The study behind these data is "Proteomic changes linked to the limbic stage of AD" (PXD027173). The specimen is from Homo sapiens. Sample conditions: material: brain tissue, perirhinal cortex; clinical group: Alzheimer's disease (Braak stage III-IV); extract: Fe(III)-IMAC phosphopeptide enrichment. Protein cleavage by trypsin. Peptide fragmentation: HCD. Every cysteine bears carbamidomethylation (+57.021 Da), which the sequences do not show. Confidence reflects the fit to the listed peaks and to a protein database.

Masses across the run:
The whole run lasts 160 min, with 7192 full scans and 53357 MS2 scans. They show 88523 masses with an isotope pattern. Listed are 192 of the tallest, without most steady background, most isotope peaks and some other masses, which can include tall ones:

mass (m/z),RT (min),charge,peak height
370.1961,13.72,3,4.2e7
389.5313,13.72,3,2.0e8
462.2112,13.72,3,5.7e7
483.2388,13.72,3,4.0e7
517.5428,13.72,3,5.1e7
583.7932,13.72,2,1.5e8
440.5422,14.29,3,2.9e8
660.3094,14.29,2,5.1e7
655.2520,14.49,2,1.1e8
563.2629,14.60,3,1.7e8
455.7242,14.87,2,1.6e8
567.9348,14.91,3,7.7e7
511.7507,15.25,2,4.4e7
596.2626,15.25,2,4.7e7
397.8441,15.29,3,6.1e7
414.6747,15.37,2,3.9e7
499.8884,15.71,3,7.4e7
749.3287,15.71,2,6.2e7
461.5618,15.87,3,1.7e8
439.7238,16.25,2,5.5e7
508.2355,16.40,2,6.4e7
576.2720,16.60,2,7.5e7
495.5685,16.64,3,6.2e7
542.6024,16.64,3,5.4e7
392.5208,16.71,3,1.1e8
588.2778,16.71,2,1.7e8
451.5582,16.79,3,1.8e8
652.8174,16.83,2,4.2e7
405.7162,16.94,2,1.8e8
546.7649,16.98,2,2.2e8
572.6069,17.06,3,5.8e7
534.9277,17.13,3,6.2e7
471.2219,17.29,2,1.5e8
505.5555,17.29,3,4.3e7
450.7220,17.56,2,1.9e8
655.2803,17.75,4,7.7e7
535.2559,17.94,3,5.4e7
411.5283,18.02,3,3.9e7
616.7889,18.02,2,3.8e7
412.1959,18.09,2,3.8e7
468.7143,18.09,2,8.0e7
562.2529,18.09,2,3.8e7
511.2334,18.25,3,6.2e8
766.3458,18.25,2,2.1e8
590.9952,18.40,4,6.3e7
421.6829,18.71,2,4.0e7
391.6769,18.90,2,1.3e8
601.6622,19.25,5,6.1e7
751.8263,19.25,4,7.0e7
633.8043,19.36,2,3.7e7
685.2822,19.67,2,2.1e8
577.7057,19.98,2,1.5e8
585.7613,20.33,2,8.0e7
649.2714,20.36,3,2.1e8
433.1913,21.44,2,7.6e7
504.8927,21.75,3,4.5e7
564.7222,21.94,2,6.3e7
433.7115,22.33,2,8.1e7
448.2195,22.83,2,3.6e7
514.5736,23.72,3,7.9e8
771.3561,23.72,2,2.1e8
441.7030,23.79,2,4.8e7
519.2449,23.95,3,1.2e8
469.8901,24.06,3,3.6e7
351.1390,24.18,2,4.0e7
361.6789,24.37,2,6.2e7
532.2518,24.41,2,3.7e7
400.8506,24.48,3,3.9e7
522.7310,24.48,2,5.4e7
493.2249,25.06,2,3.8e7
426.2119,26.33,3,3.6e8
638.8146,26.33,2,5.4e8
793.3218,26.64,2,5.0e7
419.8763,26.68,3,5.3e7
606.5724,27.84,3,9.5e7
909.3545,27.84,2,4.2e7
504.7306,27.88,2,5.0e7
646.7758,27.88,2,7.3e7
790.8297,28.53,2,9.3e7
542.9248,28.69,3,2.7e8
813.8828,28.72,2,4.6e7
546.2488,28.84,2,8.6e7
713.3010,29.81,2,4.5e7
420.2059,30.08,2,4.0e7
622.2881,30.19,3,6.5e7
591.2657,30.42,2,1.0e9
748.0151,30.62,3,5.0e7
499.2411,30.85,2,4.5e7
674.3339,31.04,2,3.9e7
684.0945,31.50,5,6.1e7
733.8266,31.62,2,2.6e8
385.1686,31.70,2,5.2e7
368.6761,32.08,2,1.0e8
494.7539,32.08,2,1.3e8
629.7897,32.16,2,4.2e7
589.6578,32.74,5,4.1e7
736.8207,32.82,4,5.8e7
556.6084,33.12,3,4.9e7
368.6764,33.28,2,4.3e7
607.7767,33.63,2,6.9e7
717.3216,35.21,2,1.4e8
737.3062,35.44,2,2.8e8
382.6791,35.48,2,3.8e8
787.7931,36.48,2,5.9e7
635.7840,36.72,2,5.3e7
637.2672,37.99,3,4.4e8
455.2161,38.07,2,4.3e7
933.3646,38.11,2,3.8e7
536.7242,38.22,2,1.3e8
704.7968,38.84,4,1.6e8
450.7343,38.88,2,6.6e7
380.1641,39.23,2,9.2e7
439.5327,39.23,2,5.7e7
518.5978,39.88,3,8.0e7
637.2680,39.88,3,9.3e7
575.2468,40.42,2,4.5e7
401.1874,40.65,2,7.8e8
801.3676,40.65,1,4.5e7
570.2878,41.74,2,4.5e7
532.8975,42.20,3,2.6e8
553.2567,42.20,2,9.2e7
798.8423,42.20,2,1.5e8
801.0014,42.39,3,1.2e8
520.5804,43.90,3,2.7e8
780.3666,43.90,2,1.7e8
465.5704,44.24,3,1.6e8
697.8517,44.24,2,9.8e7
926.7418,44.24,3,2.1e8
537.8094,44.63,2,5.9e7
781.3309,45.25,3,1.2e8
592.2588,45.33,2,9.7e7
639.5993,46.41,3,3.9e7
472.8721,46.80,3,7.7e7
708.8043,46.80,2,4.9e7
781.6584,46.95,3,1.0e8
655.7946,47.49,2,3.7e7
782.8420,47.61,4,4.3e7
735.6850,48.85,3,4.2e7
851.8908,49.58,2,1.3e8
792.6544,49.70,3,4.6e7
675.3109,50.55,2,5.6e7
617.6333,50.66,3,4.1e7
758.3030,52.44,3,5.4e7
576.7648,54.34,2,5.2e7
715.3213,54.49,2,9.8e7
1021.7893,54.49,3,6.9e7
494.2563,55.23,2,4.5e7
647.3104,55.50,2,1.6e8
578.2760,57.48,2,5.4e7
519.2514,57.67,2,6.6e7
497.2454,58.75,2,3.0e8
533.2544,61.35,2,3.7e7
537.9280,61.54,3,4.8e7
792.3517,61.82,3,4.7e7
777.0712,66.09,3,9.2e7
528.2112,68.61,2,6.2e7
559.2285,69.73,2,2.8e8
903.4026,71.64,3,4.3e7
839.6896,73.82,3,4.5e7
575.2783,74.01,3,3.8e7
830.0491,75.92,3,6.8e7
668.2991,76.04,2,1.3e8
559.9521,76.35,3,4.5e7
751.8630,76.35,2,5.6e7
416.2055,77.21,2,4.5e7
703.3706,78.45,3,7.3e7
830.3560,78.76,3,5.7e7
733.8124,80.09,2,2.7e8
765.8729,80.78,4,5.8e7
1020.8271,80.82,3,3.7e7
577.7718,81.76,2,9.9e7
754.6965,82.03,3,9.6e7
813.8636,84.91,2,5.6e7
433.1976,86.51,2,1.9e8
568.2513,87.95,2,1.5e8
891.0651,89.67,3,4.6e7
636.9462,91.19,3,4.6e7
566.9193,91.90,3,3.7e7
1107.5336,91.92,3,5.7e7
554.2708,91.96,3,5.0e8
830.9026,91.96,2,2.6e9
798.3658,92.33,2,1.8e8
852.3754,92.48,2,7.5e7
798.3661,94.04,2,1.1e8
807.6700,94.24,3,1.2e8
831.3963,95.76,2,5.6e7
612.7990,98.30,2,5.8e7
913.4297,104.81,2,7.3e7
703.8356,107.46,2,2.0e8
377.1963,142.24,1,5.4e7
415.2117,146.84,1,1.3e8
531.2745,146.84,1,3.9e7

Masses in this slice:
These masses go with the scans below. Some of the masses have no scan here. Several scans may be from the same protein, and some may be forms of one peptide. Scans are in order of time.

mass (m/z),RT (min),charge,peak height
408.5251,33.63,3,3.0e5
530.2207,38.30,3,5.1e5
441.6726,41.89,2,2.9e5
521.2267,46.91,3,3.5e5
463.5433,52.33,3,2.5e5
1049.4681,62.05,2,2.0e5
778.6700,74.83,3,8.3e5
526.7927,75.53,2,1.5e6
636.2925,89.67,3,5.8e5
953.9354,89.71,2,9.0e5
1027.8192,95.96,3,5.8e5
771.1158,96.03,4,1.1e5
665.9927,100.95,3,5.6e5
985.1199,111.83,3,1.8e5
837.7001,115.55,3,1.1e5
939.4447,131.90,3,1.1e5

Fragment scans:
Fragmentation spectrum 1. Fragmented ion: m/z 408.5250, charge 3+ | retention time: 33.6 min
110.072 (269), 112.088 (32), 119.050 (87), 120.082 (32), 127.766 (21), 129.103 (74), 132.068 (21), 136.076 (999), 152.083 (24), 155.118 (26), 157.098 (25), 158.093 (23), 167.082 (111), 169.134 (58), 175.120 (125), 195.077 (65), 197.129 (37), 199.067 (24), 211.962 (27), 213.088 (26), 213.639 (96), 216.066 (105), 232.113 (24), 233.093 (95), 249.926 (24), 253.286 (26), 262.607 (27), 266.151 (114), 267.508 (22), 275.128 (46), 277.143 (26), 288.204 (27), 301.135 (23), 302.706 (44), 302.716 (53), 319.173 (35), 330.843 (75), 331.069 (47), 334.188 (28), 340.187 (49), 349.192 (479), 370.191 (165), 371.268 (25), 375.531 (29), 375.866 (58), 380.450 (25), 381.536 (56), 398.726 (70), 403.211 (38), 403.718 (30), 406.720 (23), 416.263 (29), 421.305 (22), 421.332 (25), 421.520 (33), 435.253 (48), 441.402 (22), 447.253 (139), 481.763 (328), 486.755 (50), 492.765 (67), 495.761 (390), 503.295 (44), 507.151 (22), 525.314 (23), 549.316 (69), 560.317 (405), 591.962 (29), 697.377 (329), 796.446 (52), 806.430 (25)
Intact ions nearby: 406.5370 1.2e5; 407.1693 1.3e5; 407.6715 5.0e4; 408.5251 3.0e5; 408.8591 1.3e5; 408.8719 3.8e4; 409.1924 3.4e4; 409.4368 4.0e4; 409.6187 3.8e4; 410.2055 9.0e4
Peptide call: YS(ph)PVHGSQLR [99%]
Assigned peaks: [(136.076, "Y immonium"), (349.192, "y6++"), (560.317, "y5"), (697.377, "y6"), (481.763, "y9-H3PO4++"), (110.072, "H immonium"), (447.253, "y8++"), (175.120, "y1"), (266.151, "y7+++"), (233.093, "b2-H3PO4"), (398.726, "y7++"), (375.866, "p-H3PO4+++"), (169.134, "int PV-CO"), (796.446, "y7"), (340.187, "y6-H2O++"), (331.069, "b2"), (503.295, "y4"), (197.129, "int PV"), (112.088, "R-NH3 immonium"), (416.263, "y3"), (334.188, "int PVH"), (288.204, "y2"), (158.093, "y1-NH3")]

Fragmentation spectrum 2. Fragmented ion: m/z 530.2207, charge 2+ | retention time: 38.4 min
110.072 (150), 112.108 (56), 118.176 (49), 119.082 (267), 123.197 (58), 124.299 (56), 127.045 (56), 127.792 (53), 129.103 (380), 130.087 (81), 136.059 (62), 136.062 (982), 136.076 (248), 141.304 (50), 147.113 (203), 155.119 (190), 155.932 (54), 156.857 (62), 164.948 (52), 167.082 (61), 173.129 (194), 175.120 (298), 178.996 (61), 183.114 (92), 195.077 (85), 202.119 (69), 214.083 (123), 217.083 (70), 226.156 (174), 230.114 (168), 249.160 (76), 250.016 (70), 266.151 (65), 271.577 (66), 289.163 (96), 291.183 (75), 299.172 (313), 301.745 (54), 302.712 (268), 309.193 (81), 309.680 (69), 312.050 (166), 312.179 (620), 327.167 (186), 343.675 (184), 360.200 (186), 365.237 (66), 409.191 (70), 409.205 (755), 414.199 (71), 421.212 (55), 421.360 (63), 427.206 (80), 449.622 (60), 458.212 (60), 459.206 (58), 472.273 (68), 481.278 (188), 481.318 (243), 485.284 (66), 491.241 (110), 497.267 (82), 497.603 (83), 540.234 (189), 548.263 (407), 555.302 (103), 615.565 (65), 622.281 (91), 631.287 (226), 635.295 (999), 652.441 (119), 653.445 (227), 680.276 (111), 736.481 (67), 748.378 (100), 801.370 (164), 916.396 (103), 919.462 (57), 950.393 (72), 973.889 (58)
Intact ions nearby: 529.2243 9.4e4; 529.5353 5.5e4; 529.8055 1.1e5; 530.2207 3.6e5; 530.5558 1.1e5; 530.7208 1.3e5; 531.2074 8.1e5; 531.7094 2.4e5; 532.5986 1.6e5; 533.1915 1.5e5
Peptide call: SGS(ph)ISGMAGGR [90%]; or S(ph)GSISGMAGGR [10%]
These differ only in where the modification sits.
Assigned peaks for the first candidate: [(635.295, "y7"), (409.205, "y9-H3PO4++"), (548.263, "y6"), (175.120, "y1"), (327.167, "b4-H3PO4"), (360.200, "y4"), (214.083, "b3-H3PO4"), (491.241, "y5"), (748.378, "y8"), (289.163, "y3"), (414.199, "b5-H3PO4")]

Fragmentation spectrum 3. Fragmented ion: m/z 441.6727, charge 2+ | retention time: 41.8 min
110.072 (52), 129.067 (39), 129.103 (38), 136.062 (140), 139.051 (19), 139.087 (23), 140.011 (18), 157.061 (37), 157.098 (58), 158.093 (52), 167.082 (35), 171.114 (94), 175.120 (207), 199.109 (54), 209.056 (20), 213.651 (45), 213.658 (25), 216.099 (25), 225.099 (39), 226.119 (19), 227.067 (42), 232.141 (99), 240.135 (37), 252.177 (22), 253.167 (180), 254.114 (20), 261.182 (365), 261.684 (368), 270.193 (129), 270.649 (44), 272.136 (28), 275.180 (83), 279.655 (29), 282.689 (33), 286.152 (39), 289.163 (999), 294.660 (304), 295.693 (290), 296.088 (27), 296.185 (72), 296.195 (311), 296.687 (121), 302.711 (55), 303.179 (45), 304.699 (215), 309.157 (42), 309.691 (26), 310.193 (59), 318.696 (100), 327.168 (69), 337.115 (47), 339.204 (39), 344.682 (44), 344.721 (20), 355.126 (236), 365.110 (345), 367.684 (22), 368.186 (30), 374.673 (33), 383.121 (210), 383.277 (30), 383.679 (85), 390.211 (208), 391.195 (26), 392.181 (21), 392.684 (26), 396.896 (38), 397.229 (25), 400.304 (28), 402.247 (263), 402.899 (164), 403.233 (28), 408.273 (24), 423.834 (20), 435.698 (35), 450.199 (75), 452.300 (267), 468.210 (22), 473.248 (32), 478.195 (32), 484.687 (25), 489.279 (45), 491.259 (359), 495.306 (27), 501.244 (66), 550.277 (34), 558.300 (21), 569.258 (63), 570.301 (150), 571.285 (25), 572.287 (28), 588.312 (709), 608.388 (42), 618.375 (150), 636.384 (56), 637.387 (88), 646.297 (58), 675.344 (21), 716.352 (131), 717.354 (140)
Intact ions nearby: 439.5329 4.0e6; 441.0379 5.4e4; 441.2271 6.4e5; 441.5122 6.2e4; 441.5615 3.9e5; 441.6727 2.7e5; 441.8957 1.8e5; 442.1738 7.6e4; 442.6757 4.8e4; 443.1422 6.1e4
Peptide call: (pyro)-QDS(ph)SLGGR [98%]
Assigned peaks: [(289.163, "y3"), (402.247, "y4"), (383.121, "b4-H3PO4"), (175.120, "y1"), (232.141, "y2"), (158.093, "y1-NH3"), (489.279, "y5"), (227.067, "b2"), (279.655, "y6-H3PO4++"), (272.136, "y3-NH3"), (296.088, "b3-H3PO4"), (392.684, "p-H3PO4++"), (558.300, "y6-H3PO4"), (209.056, "b2-H2O")]

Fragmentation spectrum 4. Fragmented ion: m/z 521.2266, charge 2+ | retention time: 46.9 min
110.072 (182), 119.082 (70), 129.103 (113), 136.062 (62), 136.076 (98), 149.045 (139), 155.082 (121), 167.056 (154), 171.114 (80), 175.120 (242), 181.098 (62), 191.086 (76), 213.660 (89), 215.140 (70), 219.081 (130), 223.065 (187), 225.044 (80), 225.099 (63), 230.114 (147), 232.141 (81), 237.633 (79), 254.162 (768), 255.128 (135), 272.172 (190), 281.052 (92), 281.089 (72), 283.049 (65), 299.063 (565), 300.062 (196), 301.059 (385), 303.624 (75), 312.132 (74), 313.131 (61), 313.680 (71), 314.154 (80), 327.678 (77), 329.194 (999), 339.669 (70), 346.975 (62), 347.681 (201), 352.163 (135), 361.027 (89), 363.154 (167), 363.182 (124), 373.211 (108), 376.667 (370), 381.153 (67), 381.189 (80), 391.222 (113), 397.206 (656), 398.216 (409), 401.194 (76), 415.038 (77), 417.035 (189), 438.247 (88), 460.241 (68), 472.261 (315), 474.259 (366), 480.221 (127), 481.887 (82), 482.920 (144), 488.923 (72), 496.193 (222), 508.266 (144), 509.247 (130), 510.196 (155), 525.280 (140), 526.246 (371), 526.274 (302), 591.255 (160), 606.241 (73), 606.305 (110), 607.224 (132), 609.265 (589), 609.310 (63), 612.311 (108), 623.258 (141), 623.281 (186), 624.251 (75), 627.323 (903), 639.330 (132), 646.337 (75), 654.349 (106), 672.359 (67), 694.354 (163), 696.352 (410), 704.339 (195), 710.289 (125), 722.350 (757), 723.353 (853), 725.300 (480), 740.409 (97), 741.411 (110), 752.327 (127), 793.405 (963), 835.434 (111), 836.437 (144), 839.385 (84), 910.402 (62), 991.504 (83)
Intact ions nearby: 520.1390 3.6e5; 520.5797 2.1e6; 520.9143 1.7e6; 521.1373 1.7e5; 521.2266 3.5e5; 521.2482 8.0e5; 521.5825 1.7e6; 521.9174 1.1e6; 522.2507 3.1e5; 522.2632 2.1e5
Peptide call: MSLSPSS(ph)PR [70%]; or MSLSPS(ph)SPR [20%]
These differ only in where the modification sits.
Assigned peaks for the first candidate: [(254.162, "y2-H2O"), (175.120, "y1"), (272.172, "y2"), (623.258, "y5"), (525.280, "y5-H3PO4"), (219.081, "b2"), (710.289, "y6"), (612.311, "y6-H3PO4"), (314.154, "b3-H2O"), (191.086, "a2"), (312.132, "y5++"), (910.402, "y8")]

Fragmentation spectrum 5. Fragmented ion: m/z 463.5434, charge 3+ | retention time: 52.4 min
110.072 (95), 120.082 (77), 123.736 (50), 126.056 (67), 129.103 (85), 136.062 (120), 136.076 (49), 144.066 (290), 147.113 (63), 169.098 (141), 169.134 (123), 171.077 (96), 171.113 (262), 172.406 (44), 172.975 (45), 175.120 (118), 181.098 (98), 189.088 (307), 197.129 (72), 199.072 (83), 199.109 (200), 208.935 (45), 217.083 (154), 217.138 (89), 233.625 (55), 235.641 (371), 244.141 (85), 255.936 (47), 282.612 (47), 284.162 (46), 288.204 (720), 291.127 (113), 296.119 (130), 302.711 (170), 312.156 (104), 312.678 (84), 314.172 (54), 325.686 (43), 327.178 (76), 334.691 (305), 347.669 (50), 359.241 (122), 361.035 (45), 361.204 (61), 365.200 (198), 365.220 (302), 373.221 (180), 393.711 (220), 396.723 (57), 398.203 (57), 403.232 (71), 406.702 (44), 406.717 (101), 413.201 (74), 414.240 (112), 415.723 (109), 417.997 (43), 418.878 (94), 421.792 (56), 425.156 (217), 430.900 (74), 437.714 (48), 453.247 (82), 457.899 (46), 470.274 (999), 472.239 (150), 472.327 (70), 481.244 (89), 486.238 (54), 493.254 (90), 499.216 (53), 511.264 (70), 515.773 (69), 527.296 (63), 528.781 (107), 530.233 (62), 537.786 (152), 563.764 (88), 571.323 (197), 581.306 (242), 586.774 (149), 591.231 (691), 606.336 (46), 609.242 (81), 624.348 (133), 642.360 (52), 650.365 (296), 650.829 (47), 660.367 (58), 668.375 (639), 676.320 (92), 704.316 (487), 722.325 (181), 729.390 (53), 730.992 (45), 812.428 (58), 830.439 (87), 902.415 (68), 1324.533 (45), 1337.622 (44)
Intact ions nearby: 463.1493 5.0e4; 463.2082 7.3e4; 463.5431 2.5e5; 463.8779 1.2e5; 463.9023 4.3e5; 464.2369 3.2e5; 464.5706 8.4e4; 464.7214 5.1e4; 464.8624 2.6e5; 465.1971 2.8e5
Peptide call: DTLMTS(ph)KEDIR [98%]
Assigned peaks: [(288.204, "y2"), (189.088, "a2"), (365.200, "y6-H3PO4++"), (217.083, "b2"), (537.786, "y9-H3PO4++"), (586.774, "y9++"), (175.120, "y1"), (415.723, "y7-H3PO4++"), (312.156, "b3-H2O"), (481.244, "y8-H3PO4++"), (830.439, "y7-H3PO4"), (199.072, "b2-H2O"), (403.232, "y3"), (530.233, "y8++"), (660.367, "y5"), (729.390, "y6-H3PO4"), (642.360, "y5-H2O")]

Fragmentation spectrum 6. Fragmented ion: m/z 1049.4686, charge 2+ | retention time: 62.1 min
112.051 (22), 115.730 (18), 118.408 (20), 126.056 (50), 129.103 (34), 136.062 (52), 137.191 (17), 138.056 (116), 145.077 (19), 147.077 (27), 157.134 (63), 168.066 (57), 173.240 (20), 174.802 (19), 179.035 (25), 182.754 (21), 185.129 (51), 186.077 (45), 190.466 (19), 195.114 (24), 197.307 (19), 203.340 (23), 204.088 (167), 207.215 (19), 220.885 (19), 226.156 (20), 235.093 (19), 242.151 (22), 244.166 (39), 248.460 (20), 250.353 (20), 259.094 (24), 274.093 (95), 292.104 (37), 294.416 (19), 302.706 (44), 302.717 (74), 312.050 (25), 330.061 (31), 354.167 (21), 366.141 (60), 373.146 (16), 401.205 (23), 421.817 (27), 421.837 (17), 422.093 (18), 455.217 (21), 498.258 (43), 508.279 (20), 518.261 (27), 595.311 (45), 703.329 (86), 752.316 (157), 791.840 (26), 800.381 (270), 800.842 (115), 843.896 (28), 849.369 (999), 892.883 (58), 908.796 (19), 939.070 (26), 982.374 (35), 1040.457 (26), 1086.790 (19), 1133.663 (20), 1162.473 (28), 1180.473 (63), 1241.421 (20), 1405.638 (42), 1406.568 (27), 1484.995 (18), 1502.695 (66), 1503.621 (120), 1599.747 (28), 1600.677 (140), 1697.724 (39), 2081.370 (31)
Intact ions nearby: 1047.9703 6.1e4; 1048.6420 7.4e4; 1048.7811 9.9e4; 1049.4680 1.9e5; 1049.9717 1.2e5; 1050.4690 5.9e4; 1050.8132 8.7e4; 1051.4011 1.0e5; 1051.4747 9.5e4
Peptide call: AIESPPPPEPTPADCQS(ph)PK [99%]
Assigned peaks: [(849.369, "y15++"), (800.381, "y15-H3PO4++"), (752.316, "y13++"), (1600.677, "y14"), (1503.621, "y13"), (800.842, "y14++"), (703.329, "y13-H3PO4++"), (1502.695, "y14-H3PO4"), (1180.473, "y10"), (157.134, "a2"), (892.883, "y16++"), (185.129, "b2"), (595.311, "b6"), (498.258, "b5"), (1405.638, "y13-H3PO4"), (1697.724, "y15"), (244.166, "y2"), (982.374, "y8"), (129.103, "y1-H2O"), (1162.473, "y10-H2O"), (843.896, "y16-H3PO4++"), (1599.747, "y15-H3PO4"), (1406.568, "y12"), (518.261, "int PPPPE"), (1040.457, "p-H2O++"), (791.840, "y14-H2O++"), (195.114, "int PP"), (401.205, "b4"), (226.156, "y2-H2O")]

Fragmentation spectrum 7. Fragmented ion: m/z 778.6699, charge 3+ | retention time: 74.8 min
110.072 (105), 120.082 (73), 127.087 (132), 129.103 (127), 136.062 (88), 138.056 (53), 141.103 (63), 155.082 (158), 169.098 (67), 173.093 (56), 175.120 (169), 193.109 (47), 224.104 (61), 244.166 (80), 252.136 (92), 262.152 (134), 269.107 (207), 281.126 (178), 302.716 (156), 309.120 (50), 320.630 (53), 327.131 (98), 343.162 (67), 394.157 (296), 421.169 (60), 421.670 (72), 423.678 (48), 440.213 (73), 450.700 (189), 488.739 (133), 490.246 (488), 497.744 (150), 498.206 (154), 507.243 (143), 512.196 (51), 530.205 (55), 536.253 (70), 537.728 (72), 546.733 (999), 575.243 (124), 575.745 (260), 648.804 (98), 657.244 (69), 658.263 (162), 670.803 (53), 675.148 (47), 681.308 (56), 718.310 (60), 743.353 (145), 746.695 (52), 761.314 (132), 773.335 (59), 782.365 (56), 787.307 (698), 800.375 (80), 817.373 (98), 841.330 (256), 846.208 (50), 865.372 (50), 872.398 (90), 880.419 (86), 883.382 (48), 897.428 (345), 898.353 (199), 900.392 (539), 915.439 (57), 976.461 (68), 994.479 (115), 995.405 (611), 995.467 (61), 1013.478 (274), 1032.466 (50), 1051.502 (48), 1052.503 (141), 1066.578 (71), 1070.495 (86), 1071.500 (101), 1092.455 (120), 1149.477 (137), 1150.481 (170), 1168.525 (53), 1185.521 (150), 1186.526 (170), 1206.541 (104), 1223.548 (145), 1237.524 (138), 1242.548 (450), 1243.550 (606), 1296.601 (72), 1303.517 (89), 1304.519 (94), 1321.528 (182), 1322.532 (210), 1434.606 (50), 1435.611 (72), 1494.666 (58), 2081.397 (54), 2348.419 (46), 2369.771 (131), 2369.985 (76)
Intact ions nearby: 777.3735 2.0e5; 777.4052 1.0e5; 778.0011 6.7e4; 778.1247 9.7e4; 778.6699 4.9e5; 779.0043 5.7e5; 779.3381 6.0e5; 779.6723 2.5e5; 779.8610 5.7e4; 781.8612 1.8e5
Peptide call: HMSSSQELLGDGPPGPSS(ph)PMSR [98%]
Assigned peaks: [(546.733, "y10++"), (787.307, "b7"), (995.405, "y9"), (1243.550, "b12 isotope"), (900.392, "b8"), (490.246, "y4"), (1242.548, "b12"), (897.428, "y9-H3PO4"), (394.157, "b7++"), (1013.478, "b9"), (841.330, "y7"), (1322.532, "y13 isotope"), (269.107, "b2"), (898.353, "y8"), (450.700, "b8++"), (1321.528, "y13"), (1186.526, "b11 isotope"), (1150.481, "y11 isotope"), (175.120, "y1"), (658.263, "b6"), (155.082, "int GP"), (498.206, "y9++"), (497.744, "y10-H3PO4++"), (1185.521, "b11"), (743.353, "y7-H3PO4"), (1223.548, "y13-H3PO4"), (507.243, "b9++"), (1149.477, "y11"), (262.152, "y2"), (127.087, "int GP-CO"), (575.243, "y11++"), (1092.455, "y10"), (994.479, "y10-H3PO4"), (110.072, "H immonium"), (1071.500, "b10 isotope"), (327.131, "int GDGP"), (1304.519, "y13-H2O isotope"), (252.136, "int GPP"), (872.398, "a8"), (1303.517, "y13-H2O"), (1070.495, "b10"), (800.375, "y8-H3PO4"), (1435.611, "y14 isotope"), (537.728, "y10-H2O++"), (657.244, "y5"), (343.162, "int LGDG"), (995.467, "b9-H2O"), (421.169, "y7++"), (530.205, "b5"), (320.630, "b6-H2O++"), (512.196, "b5-H2O"), (1434.606, "y14"), (1051.502, "y11-H3PO4")]

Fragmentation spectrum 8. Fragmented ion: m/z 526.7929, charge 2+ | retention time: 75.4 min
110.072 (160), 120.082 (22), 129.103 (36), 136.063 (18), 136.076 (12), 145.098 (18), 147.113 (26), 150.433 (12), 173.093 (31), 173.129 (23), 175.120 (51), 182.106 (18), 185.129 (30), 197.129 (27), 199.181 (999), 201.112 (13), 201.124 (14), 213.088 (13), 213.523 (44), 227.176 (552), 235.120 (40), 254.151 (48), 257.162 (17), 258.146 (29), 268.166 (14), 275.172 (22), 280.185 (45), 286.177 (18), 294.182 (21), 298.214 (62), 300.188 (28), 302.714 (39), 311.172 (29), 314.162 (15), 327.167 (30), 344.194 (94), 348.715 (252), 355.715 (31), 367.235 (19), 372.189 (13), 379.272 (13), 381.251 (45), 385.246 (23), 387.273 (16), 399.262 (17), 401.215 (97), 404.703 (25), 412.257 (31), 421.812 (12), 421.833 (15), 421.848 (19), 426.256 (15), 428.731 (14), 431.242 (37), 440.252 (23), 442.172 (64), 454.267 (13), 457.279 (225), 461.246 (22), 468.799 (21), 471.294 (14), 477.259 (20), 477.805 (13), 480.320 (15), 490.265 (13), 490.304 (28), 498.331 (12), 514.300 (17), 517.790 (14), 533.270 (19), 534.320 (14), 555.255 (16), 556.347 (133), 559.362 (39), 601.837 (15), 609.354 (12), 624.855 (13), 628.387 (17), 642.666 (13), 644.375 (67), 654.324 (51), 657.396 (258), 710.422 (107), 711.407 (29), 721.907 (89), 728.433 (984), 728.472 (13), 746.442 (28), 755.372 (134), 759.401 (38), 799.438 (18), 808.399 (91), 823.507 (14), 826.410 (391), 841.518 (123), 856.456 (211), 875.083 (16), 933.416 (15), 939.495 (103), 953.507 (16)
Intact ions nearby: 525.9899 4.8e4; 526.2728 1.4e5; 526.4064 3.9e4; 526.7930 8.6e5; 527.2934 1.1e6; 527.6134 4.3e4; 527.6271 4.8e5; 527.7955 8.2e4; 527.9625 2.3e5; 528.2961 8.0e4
Peptide call: LLATVLS(ph)QK [99%]
Assigned peaks: [(199.181, "a2"), (728.433, "y7-H3PO4"), (227.176, "b2"), (826.410, "y7"), (657.396, "y6-H3PO4"), (457.279, "y4-H3PO4"), (755.372, "y6"), (556.347, "y5-H3PO4"), (841.518, "y8-H3PO4"), (939.495, "y8"), (344.194, "y3-H3PO4"), (808.399, "y7-H2O"), (442.172, "y3"), (298.214, "b3"), (654.324, "y5"), (381.251, "b4-H2O"), (129.103, "y1-H2O"), (173.093, "int AT"), (185.129, "int LA"), (258.146, "y2-NH3"), (147.113, "y1"), (404.703, "y7-H2O++"), (173.129, "int TV-CO"), (385.246, "int LATV"), (461.246, "y8-H2O++"), (275.172, "y2"), (145.098, "int AT-CO"), (286.177, "int LAT"), (399.262, "b4"), (257.162, "y2-H2O"), (555.255, "y4"), (480.320, "b5-H2O"), (517.790, "p-H2O++"), (201.124, "int TV"), (268.166, "int LAT-H2O"), (477.805, "p-H3PO4++"), (498.331, "b5")]

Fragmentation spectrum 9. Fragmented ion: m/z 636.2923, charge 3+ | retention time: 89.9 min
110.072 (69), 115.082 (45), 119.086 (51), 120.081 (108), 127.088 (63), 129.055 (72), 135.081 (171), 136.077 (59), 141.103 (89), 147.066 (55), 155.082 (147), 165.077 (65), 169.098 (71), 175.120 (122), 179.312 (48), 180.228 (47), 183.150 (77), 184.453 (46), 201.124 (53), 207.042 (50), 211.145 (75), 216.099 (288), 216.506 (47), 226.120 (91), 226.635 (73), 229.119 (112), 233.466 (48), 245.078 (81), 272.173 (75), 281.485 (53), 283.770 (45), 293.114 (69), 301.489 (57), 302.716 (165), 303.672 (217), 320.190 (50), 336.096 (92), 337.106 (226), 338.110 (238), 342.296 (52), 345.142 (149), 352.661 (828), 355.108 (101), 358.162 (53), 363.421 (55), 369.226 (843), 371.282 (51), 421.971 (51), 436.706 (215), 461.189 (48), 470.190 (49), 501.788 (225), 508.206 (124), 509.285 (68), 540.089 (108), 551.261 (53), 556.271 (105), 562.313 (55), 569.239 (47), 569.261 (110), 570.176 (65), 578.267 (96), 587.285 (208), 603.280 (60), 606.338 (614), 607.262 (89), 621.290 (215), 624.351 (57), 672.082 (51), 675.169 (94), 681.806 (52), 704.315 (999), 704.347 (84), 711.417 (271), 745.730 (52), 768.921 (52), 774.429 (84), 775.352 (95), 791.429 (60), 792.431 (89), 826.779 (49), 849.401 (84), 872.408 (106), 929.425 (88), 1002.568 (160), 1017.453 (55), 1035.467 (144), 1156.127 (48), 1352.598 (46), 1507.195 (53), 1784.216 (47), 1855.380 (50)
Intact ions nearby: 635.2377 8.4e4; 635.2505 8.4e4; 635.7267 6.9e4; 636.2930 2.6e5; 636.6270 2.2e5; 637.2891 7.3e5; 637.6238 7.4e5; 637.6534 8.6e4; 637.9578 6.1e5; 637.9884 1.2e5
Peptide call: SQEYLLDEGPAPGT(ph)PPR [99%]
Assigned peaks: [(704.315, "y6"), (369.226, "y3"), (352.661, "y6++"), (606.338, "y6-H3PO4"), (216.099, "b2"), (303.672, "y6-H3PO4++"), (621.290, "b5"), (436.706, "y8++"), (345.142, "b3"), (155.082, "int GP"), (1035.467, "b9"), (508.206, "b4"), (175.120, "y1"), (229.119, "int LD"), (872.408, "y8"), (775.352, "y7"), (336.096, "int PGT(ph)"), (226.120, "int GPA"), (607.262, "y5"), (141.103, "int PA-CO"), (929.425, "y9"), (849.401, "b7"), (774.429, "y8-H3PO4"), (245.078, "int DE"), (272.173, "y2"), (226.635, "y4-H3PO4++"), (169.098, "int PA"), (293.114, "int EY"), (509.285, "y5-H3PO4"), (127.088, "int GP-CO"), (603.280, "b5-H2O"), (136.077, "Y immonium"), (1017.453, "b9-H2O"), (201.124, "int LD-CO"), (358.162, "int LDE")]

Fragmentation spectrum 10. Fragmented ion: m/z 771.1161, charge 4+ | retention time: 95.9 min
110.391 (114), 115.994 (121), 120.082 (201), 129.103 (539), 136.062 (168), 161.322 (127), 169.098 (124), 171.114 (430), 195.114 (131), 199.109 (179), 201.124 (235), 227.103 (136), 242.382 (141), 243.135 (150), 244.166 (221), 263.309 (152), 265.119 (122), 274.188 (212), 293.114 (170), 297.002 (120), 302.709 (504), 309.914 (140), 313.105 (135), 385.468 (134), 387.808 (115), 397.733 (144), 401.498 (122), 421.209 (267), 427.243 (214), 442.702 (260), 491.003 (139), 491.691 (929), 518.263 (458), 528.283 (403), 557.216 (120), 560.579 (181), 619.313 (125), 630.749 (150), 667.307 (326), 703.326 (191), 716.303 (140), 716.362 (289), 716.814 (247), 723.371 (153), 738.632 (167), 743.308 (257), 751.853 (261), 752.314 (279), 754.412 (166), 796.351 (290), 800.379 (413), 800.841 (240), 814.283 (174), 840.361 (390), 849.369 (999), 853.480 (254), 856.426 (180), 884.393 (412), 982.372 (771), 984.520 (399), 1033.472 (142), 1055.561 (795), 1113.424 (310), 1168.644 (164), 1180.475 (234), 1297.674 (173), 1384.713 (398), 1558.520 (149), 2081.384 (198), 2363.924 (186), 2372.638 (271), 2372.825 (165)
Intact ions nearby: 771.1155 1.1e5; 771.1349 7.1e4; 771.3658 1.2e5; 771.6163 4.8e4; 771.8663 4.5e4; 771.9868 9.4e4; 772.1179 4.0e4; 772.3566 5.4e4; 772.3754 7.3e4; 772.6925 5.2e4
Compared with scan 6, the neutral mass is about 983.51 Da heavier. Shared peaks include that scan's y2, y8, y10, y13++, y14++ and y15++. Moved by the same mass: scan 6's b2 to 1168.644 (b11 here), b4 to 1384.713 (b13 here).
Peptide call: KAPQSLEVMAIESPPPPEPTPADCQS(ph)PK [90%]
Assigned peaks: [(849.369, "y15++"), (491.691, "y8++"), (1055.561, "b10"), (982.372, "y8"), (129.103, "y1-H2O"), (518.263, "int PPPPE"), (171.114, "int PT-CO"), (800.379, "y15-H3PO4++"), (884.393, "y8-H3PO4"), (528.283, "b10++"), (984.520, "b9"), (1384.713, "b13"), (840.361, "y15-H2O++"), (752.314, "y13++"), (421.209, "int PPPE"), (751.853, "y14-H3PO4++"), (442.702, "y8-H3PO4++"), (743.308, "y13-H2O++"), (853.480, "b8"), (800.841, "y14++"), (201.124, "int SL"), (1180.475, "y10"), (244.166, "y2"), (427.243, "b8++"), (703.326, "y13-H3PO4++"), (199.109, "int PT"), (814.283, "y6"), (754.412, "b7"), (1168.644, "b11"), (243.135, "int LE"), (716.303, "y6-H3PO4"), (227.103, "int PE"), (195.114, "int PP"), (619.313, "int PPPEPT"), (169.098, "int AP")]

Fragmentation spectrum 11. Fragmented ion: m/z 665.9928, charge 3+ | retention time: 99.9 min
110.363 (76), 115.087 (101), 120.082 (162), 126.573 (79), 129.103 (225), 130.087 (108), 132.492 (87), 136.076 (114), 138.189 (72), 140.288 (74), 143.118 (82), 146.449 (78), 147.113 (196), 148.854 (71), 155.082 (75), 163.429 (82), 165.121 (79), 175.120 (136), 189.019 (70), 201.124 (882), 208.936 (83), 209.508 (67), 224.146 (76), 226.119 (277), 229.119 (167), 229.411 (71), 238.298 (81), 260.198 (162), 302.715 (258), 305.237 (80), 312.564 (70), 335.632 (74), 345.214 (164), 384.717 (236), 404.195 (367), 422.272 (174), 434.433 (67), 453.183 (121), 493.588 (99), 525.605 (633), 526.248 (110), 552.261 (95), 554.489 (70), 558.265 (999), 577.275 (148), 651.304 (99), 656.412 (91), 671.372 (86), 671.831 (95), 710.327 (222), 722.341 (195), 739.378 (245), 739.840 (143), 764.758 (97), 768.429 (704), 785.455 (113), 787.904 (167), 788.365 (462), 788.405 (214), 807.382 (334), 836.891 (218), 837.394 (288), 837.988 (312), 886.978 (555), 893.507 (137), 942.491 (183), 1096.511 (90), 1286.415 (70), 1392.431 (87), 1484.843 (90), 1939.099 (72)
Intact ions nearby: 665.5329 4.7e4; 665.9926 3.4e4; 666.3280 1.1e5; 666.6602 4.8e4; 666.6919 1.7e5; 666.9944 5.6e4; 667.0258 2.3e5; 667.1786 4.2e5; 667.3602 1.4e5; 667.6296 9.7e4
Peptide call: (pyro)-QVLPPGTSHFT(ph)PPQTPTK [85%]
Assigned peaks: [(558.265, "y15+++"), (768.429, "y7"), (788.365, "y14++"), (837.394, "y15++ isotope"), (739.378, "y14-H3PO4++"), (384.717, "y7++"), (129.103, "y1-H2O"), (836.891, "y15++"), (788.405, "y15-H3PO4++ isotope"), (147.113, "y1"), (787.904, "y15-H3PO4++"), (345.214, "y3"), (120.082, "F immonium"), (577.275, "int PPGTSH"), (739.840, "y13++"), (130.087, "y1-NH3"), (1096.511, "y9"), (671.372, "y6")]

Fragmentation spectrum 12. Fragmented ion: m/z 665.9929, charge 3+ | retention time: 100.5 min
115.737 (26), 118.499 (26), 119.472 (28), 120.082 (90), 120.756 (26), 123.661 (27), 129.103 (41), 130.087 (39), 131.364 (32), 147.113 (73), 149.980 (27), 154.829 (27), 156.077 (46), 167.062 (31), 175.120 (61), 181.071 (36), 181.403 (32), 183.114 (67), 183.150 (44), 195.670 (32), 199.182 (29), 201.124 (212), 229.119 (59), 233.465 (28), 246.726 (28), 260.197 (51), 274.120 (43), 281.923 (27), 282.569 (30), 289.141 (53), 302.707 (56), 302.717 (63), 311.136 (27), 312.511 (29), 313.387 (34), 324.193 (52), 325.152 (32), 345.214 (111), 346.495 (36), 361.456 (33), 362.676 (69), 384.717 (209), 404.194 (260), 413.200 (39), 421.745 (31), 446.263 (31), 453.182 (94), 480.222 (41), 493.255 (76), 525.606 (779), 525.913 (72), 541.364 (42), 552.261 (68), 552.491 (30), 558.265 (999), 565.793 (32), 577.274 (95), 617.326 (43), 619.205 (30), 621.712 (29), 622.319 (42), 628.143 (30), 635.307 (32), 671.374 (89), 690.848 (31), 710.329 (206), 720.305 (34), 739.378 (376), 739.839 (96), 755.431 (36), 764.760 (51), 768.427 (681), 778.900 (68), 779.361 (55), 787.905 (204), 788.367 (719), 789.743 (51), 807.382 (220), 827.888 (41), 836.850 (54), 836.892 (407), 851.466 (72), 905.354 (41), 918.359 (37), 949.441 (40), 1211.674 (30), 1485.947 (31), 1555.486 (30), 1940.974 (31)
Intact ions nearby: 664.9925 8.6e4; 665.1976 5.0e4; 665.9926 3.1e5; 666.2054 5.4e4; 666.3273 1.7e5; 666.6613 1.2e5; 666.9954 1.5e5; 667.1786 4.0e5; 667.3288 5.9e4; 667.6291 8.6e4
Same precursor as scan 11. The peaks in common include scan 11's y3, y6, y7, y7++, y13++, y14++, y15++ and y15+++.
Peptide call: (pyro)-QVLPPGTSHFT(ph)PPQTPTK [98%]
Assigned peaks: [(558.265, "y15+++"), (788.367, "y14++"), (768.427, "y7"), (836.892, "y15++"), (739.378, "y14-H3PO4++"), (384.717, "y7++"), (787.905, "y15-H3PO4++"), (345.214, "y3"), (739.839, "y13++"), (577.274, "int PPGTSH"), (120.082, "F immonium"), (671.374, "y6"), (147.113, "y1"), (851.466, "y8-H3PO4"), (183.114, "a2"), (779.361, "y14-H2O++"), (324.193, "b3"), (622.319, "int PPQTPT"), (480.222, "int PGTSH"), (129.103, "y1-H2O"), (827.888, "y15-H2O++"), (949.441, "y8"), (130.087, "y1-NH3"), (446.263, "y4"), (690.848, "y13-H3PO4++")]

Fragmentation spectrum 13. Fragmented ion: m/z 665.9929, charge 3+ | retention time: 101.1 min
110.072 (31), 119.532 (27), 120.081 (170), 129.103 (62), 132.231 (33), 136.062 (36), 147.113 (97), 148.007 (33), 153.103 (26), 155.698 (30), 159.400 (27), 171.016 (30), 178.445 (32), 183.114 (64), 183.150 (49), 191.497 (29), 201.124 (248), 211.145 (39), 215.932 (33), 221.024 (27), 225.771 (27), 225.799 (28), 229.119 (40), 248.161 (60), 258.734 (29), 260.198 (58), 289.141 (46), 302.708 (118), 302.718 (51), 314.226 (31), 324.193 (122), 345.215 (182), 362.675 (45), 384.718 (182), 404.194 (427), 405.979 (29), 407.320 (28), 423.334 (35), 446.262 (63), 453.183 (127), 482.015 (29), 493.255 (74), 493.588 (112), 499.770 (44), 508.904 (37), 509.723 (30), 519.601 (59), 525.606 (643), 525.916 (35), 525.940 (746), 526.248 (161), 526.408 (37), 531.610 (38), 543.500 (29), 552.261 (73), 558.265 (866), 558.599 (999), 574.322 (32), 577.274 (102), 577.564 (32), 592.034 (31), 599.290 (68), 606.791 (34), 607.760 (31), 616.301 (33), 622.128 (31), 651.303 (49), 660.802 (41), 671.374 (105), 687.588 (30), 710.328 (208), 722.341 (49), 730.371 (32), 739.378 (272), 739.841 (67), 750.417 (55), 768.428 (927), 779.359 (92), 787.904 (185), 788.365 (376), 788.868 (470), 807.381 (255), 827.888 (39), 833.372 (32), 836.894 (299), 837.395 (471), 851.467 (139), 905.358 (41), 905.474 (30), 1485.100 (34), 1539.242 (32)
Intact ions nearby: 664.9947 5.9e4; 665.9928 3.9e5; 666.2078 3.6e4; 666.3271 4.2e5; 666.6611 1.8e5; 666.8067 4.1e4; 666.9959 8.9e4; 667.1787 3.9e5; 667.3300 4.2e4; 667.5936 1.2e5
Same precursor as scan 12. Recurring here: that scan's y4, y6, y7, y7++, y13++, y14++, y15++ and y15+++.
Peptide call: (pyro)-QVLPPGTSHFT(ph)PPQTPTK [98%]
Assigned peaks: [(558.599, "y15+++ isotope"), (768.428, "y7"), (558.265, "y15+++"), (837.395, "y15++ isotope"), (788.868, "y14++ isotope"), (788.365, "y14++"), (836.894, "y15++"), (739.378, "y14-H3PO4++"), (787.904, "y15-H3PO4++"), (384.718, "y7++"), (345.215, "y3"), (120.081, "F immonium"), (851.467, "y8-H3PO4"), (324.193, "b3"), (671.374, "y6"), (577.274, "int PPGTSH"), (147.113, "y1"), (779.359, "y14-H2O++"), (739.841, "y13++"), (183.114, "a2"), (446.262, "y4"), (129.103, "y1-H2O"), (248.161, "y2"), (750.417, "y7-H2O"), (499.770, "y9-H3PO4++"), (660.802, "y11++"), (827.888, "y15-H2O++"), (574.322, "y5"), (110.072, "H immonium")]

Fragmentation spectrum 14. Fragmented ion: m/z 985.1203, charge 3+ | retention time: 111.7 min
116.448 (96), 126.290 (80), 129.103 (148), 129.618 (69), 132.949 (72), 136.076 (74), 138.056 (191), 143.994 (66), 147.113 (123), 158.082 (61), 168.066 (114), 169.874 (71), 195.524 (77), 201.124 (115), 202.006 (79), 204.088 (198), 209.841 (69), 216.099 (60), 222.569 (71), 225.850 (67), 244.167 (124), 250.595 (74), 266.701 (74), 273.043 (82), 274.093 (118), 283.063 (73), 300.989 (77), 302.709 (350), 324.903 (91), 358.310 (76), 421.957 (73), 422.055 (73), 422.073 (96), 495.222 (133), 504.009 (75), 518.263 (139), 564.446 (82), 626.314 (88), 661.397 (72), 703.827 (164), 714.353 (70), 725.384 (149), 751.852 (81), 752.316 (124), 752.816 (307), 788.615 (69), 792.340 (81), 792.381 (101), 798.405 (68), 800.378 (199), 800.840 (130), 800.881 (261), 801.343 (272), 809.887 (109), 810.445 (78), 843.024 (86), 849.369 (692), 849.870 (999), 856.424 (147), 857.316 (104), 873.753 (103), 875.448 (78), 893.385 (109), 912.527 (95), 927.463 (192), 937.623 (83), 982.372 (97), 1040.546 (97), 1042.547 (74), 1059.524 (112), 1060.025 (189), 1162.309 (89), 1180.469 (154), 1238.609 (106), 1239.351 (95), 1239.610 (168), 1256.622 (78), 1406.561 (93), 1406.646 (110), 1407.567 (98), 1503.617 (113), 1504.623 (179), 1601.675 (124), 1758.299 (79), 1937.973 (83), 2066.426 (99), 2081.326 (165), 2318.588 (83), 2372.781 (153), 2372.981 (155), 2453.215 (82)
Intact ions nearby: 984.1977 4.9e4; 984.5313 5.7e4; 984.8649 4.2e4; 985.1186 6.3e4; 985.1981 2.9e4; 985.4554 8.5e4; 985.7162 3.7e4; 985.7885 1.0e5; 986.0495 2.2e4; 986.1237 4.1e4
Relative to scan 10, the neutral mass is about 128.10 Da lighter. Recurring here: that scan's y2, y8, y10, y13++, y14++ and y15++. Shifted by that mass: that scan's b7 to 626.314 (b6 here), b8 to 725.384 (b7 here), b9 to 856.424 (b8 here), b10 to 927.463 (b9 here), b11 to 1040.546 (b10 here).
Peptide call: APQSLEVMAIESPPPPEPTPADCQS(ph)PK [98%]
Assigned peaks: [(849.870, "y15++ isotope"), (849.369, "y15++"), (800.881, "y15-H3PO4++ isotope"), (800.378, "y15-H3PO4++"), (927.463, "b9"), (1504.623, "y13 isotope"), (1180.469, "y10"), (725.384, "b7"), (129.103, "y1-H2O"), (856.424, "b8"), (518.263, "int PPPPE"), (800.840, "y14++"), (244.167, "y2"), (752.316, "y13++"), (147.113, "y1"), (1503.617, "y13"), (1238.609, "b12-H2O"), (1407.567, "y12 isotope"), (1040.546, "b10"), (982.372, "y8"), (1406.561, "y12"), (626.314, "b6"), (751.852, "y14-H3PO4++"), (1256.622, "b12")]

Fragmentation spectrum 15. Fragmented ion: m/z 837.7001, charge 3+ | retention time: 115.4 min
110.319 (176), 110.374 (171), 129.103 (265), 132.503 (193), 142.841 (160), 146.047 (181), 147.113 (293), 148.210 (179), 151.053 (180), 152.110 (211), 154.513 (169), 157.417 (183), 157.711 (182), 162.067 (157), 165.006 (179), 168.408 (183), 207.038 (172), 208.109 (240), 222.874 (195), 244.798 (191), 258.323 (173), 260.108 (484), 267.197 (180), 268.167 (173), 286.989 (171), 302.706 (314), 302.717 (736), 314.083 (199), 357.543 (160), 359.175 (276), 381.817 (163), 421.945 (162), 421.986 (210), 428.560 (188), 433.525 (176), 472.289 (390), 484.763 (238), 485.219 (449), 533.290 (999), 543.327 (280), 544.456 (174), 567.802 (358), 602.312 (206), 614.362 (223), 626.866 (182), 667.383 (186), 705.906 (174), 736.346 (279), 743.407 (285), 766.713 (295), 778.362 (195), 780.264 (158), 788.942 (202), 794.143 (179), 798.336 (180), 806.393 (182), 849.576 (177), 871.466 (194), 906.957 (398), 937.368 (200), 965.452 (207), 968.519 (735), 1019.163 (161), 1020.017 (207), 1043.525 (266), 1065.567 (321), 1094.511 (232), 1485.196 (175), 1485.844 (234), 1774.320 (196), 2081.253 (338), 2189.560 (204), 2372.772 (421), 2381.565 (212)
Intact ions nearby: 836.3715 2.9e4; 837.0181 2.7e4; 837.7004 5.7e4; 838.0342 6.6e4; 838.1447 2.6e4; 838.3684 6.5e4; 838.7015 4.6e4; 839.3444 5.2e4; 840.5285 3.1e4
Peptide call: VCVGS(ph)PPGPGFGSS(ph)PPGAEAAPSLR [90%]; or VCVGS(ph)PPGPGFGS(ph)SPPGAEAAPSLR [10%]
These differ only in where the modification sits.
Assigned peaks for the first candidate: [(533.290, "y11++"), (968.519, "y10"), (260.108, "b2"), (485.219, "b5-H3PO4"), (472.289, "y4"), (567.802, "y12-H3PO4++"), (1065.567, "y11"), (743.407, "y7"), (543.327, "y5"), (736.346, "b8-H3PO4"), (359.175, "b3"), (484.763, "y10++"), (1094.511, "b12-H3PO4"), (614.362, "y6"), (871.466, "y9")]

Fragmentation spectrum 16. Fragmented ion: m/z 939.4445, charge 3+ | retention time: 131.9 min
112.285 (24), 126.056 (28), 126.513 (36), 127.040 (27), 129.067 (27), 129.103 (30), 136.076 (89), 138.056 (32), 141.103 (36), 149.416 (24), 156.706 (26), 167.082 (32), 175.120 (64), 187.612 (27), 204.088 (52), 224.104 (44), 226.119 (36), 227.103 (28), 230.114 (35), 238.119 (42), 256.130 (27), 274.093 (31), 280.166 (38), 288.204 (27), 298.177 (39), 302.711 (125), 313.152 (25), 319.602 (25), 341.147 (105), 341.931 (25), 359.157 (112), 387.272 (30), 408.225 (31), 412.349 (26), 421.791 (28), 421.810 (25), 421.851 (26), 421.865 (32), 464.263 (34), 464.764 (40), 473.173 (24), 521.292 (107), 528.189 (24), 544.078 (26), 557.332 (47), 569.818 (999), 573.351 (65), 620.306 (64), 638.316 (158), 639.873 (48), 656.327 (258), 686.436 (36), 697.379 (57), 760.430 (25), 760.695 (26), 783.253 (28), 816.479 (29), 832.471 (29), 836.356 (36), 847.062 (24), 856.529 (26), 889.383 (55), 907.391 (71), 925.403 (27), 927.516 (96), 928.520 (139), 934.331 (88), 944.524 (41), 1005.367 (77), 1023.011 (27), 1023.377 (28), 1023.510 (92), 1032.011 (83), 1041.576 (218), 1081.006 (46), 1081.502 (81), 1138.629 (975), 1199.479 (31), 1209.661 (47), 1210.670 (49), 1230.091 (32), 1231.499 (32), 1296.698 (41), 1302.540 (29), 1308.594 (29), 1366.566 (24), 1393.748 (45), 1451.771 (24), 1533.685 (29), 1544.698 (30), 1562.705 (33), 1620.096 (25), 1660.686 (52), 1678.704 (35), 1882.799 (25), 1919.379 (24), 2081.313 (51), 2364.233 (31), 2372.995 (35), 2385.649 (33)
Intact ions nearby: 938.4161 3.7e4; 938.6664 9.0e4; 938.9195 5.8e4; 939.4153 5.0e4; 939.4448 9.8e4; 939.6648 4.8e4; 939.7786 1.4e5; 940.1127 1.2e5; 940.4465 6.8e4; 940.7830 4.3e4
Peptide call: AGTEPSLPQGSS(ph)SSGPSAPPEEIWVLR [25%]; or AGTEPSLPQGS(ph)SSSGPSAPPEEIWVLR [25%]; or AGTEPSLPQGSSS(ph)SGPSAPPEEIWVLR [25%]; or AGTEPSLPQGSSSS(ph)GPSAPPEEIWVLR [20%]
These differ only in where the modification sits.
Assigned peaks for the first candidate: [(569.818, "y9++"), (1138.629, "y9"), (656.327, "b7"), (1041.576, "y8"), (638.316, "b7-H2O"), (359.157, "b4"), (521.292, "y8++"), (341.147, "b4-H2O"), (1032.011, "y20-H3PO4++"), (1081.502, "y20++ isotope"), (573.351, "y4"), (175.120, "y1"), (697.379, "y12++"), (1660.686, "b18-H2O"), (1210.670, "y10 isotope"), (1209.661, "y10"), (1081.006, "y20++"), (1393.748, "y12"), (238.119, "int PSA-H2O"), (944.524, "y7"), (1296.698, "y11"), (298.177, "int PSL"), (280.166, "int PSL-H2O"), (686.436, "y5"), (226.119, "int PQ"), (230.114, "b3"), (1678.704, "b18"), (387.272, "y3"), (227.103, "int EP"), (288.204, "y2"), (129.067, "b2"), (256.130, "int PSA"), (313.152, "int GPSA"), (1366.566, "b14")]

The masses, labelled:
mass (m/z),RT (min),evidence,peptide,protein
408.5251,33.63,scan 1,YS(ph)PVHGSQLR,ANKLE2
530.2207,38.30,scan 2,SGS(ph)ISGMAGGR (site uncertain),CASKIN1
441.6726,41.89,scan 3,(pyro)-QDS(ph)SLGGR,CASKIN1
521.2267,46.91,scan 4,MSLSPSS(ph)PR (site uncertain),ANKLE2
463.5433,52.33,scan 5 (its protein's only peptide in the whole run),DTLMTS(ph)KEDIR,CDH12 (rests on one peptide)
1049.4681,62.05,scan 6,AIESPPPPEPTPADCQS(ph)PK,CASKIN1
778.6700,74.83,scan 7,HMSSSQELLGDGPPGPSS(ph)PMSR,CASKIN1
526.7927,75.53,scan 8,LLATVLS(ph)QK,CASKIN1
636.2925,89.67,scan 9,SQEYLLDEGPAPGT(ph)PPR,CASKIN1
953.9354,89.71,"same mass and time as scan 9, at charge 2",SQEYLLDEGPAPGT(ph)PPR,CASKIN1
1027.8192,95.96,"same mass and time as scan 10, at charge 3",KAPQSLEVMAIESPPPPEPTPADCQS(ph)PK,CASKIN1
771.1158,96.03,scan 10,KAPQSLEVMAIESPPPPEPTPADCQS(ph)PK,CASKIN1
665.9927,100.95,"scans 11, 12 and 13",(pyro)-QVLPPGTSHFT(ph)PPQTPTK,CASKIN1
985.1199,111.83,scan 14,APQSLEVMAIESPPPPEPTPADCQS(ph)PK,CASKIN1
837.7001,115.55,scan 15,VCVGS(ph)PPGPGFGSS(ph)PPGAEAAPSLR (site uncertain),ULK2
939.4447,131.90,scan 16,AGTEPSLPQGSS(ph)SSGPSAPPEEIWVLR (site uncertain),CASKIN1

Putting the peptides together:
- Scans 1 and 4: 2 peptides of Ankyrin repeat and LEM domain-containing protein 2 (ANKLE2, Q86XL3). These scans cover residues 801-809 and 918-927 of its 938 residues.
- Scans 2, 3, 6, 7, 8, 9, 10, 11, 12, 13, 14 and 16: 10 peptides of Caskin-1 (CASKIN1, Q8WXD9). These scans cover residues 353-379, 388-398, 414-422, 621-648, 692-699, 702-740 and 765-782 of its 1431 residues.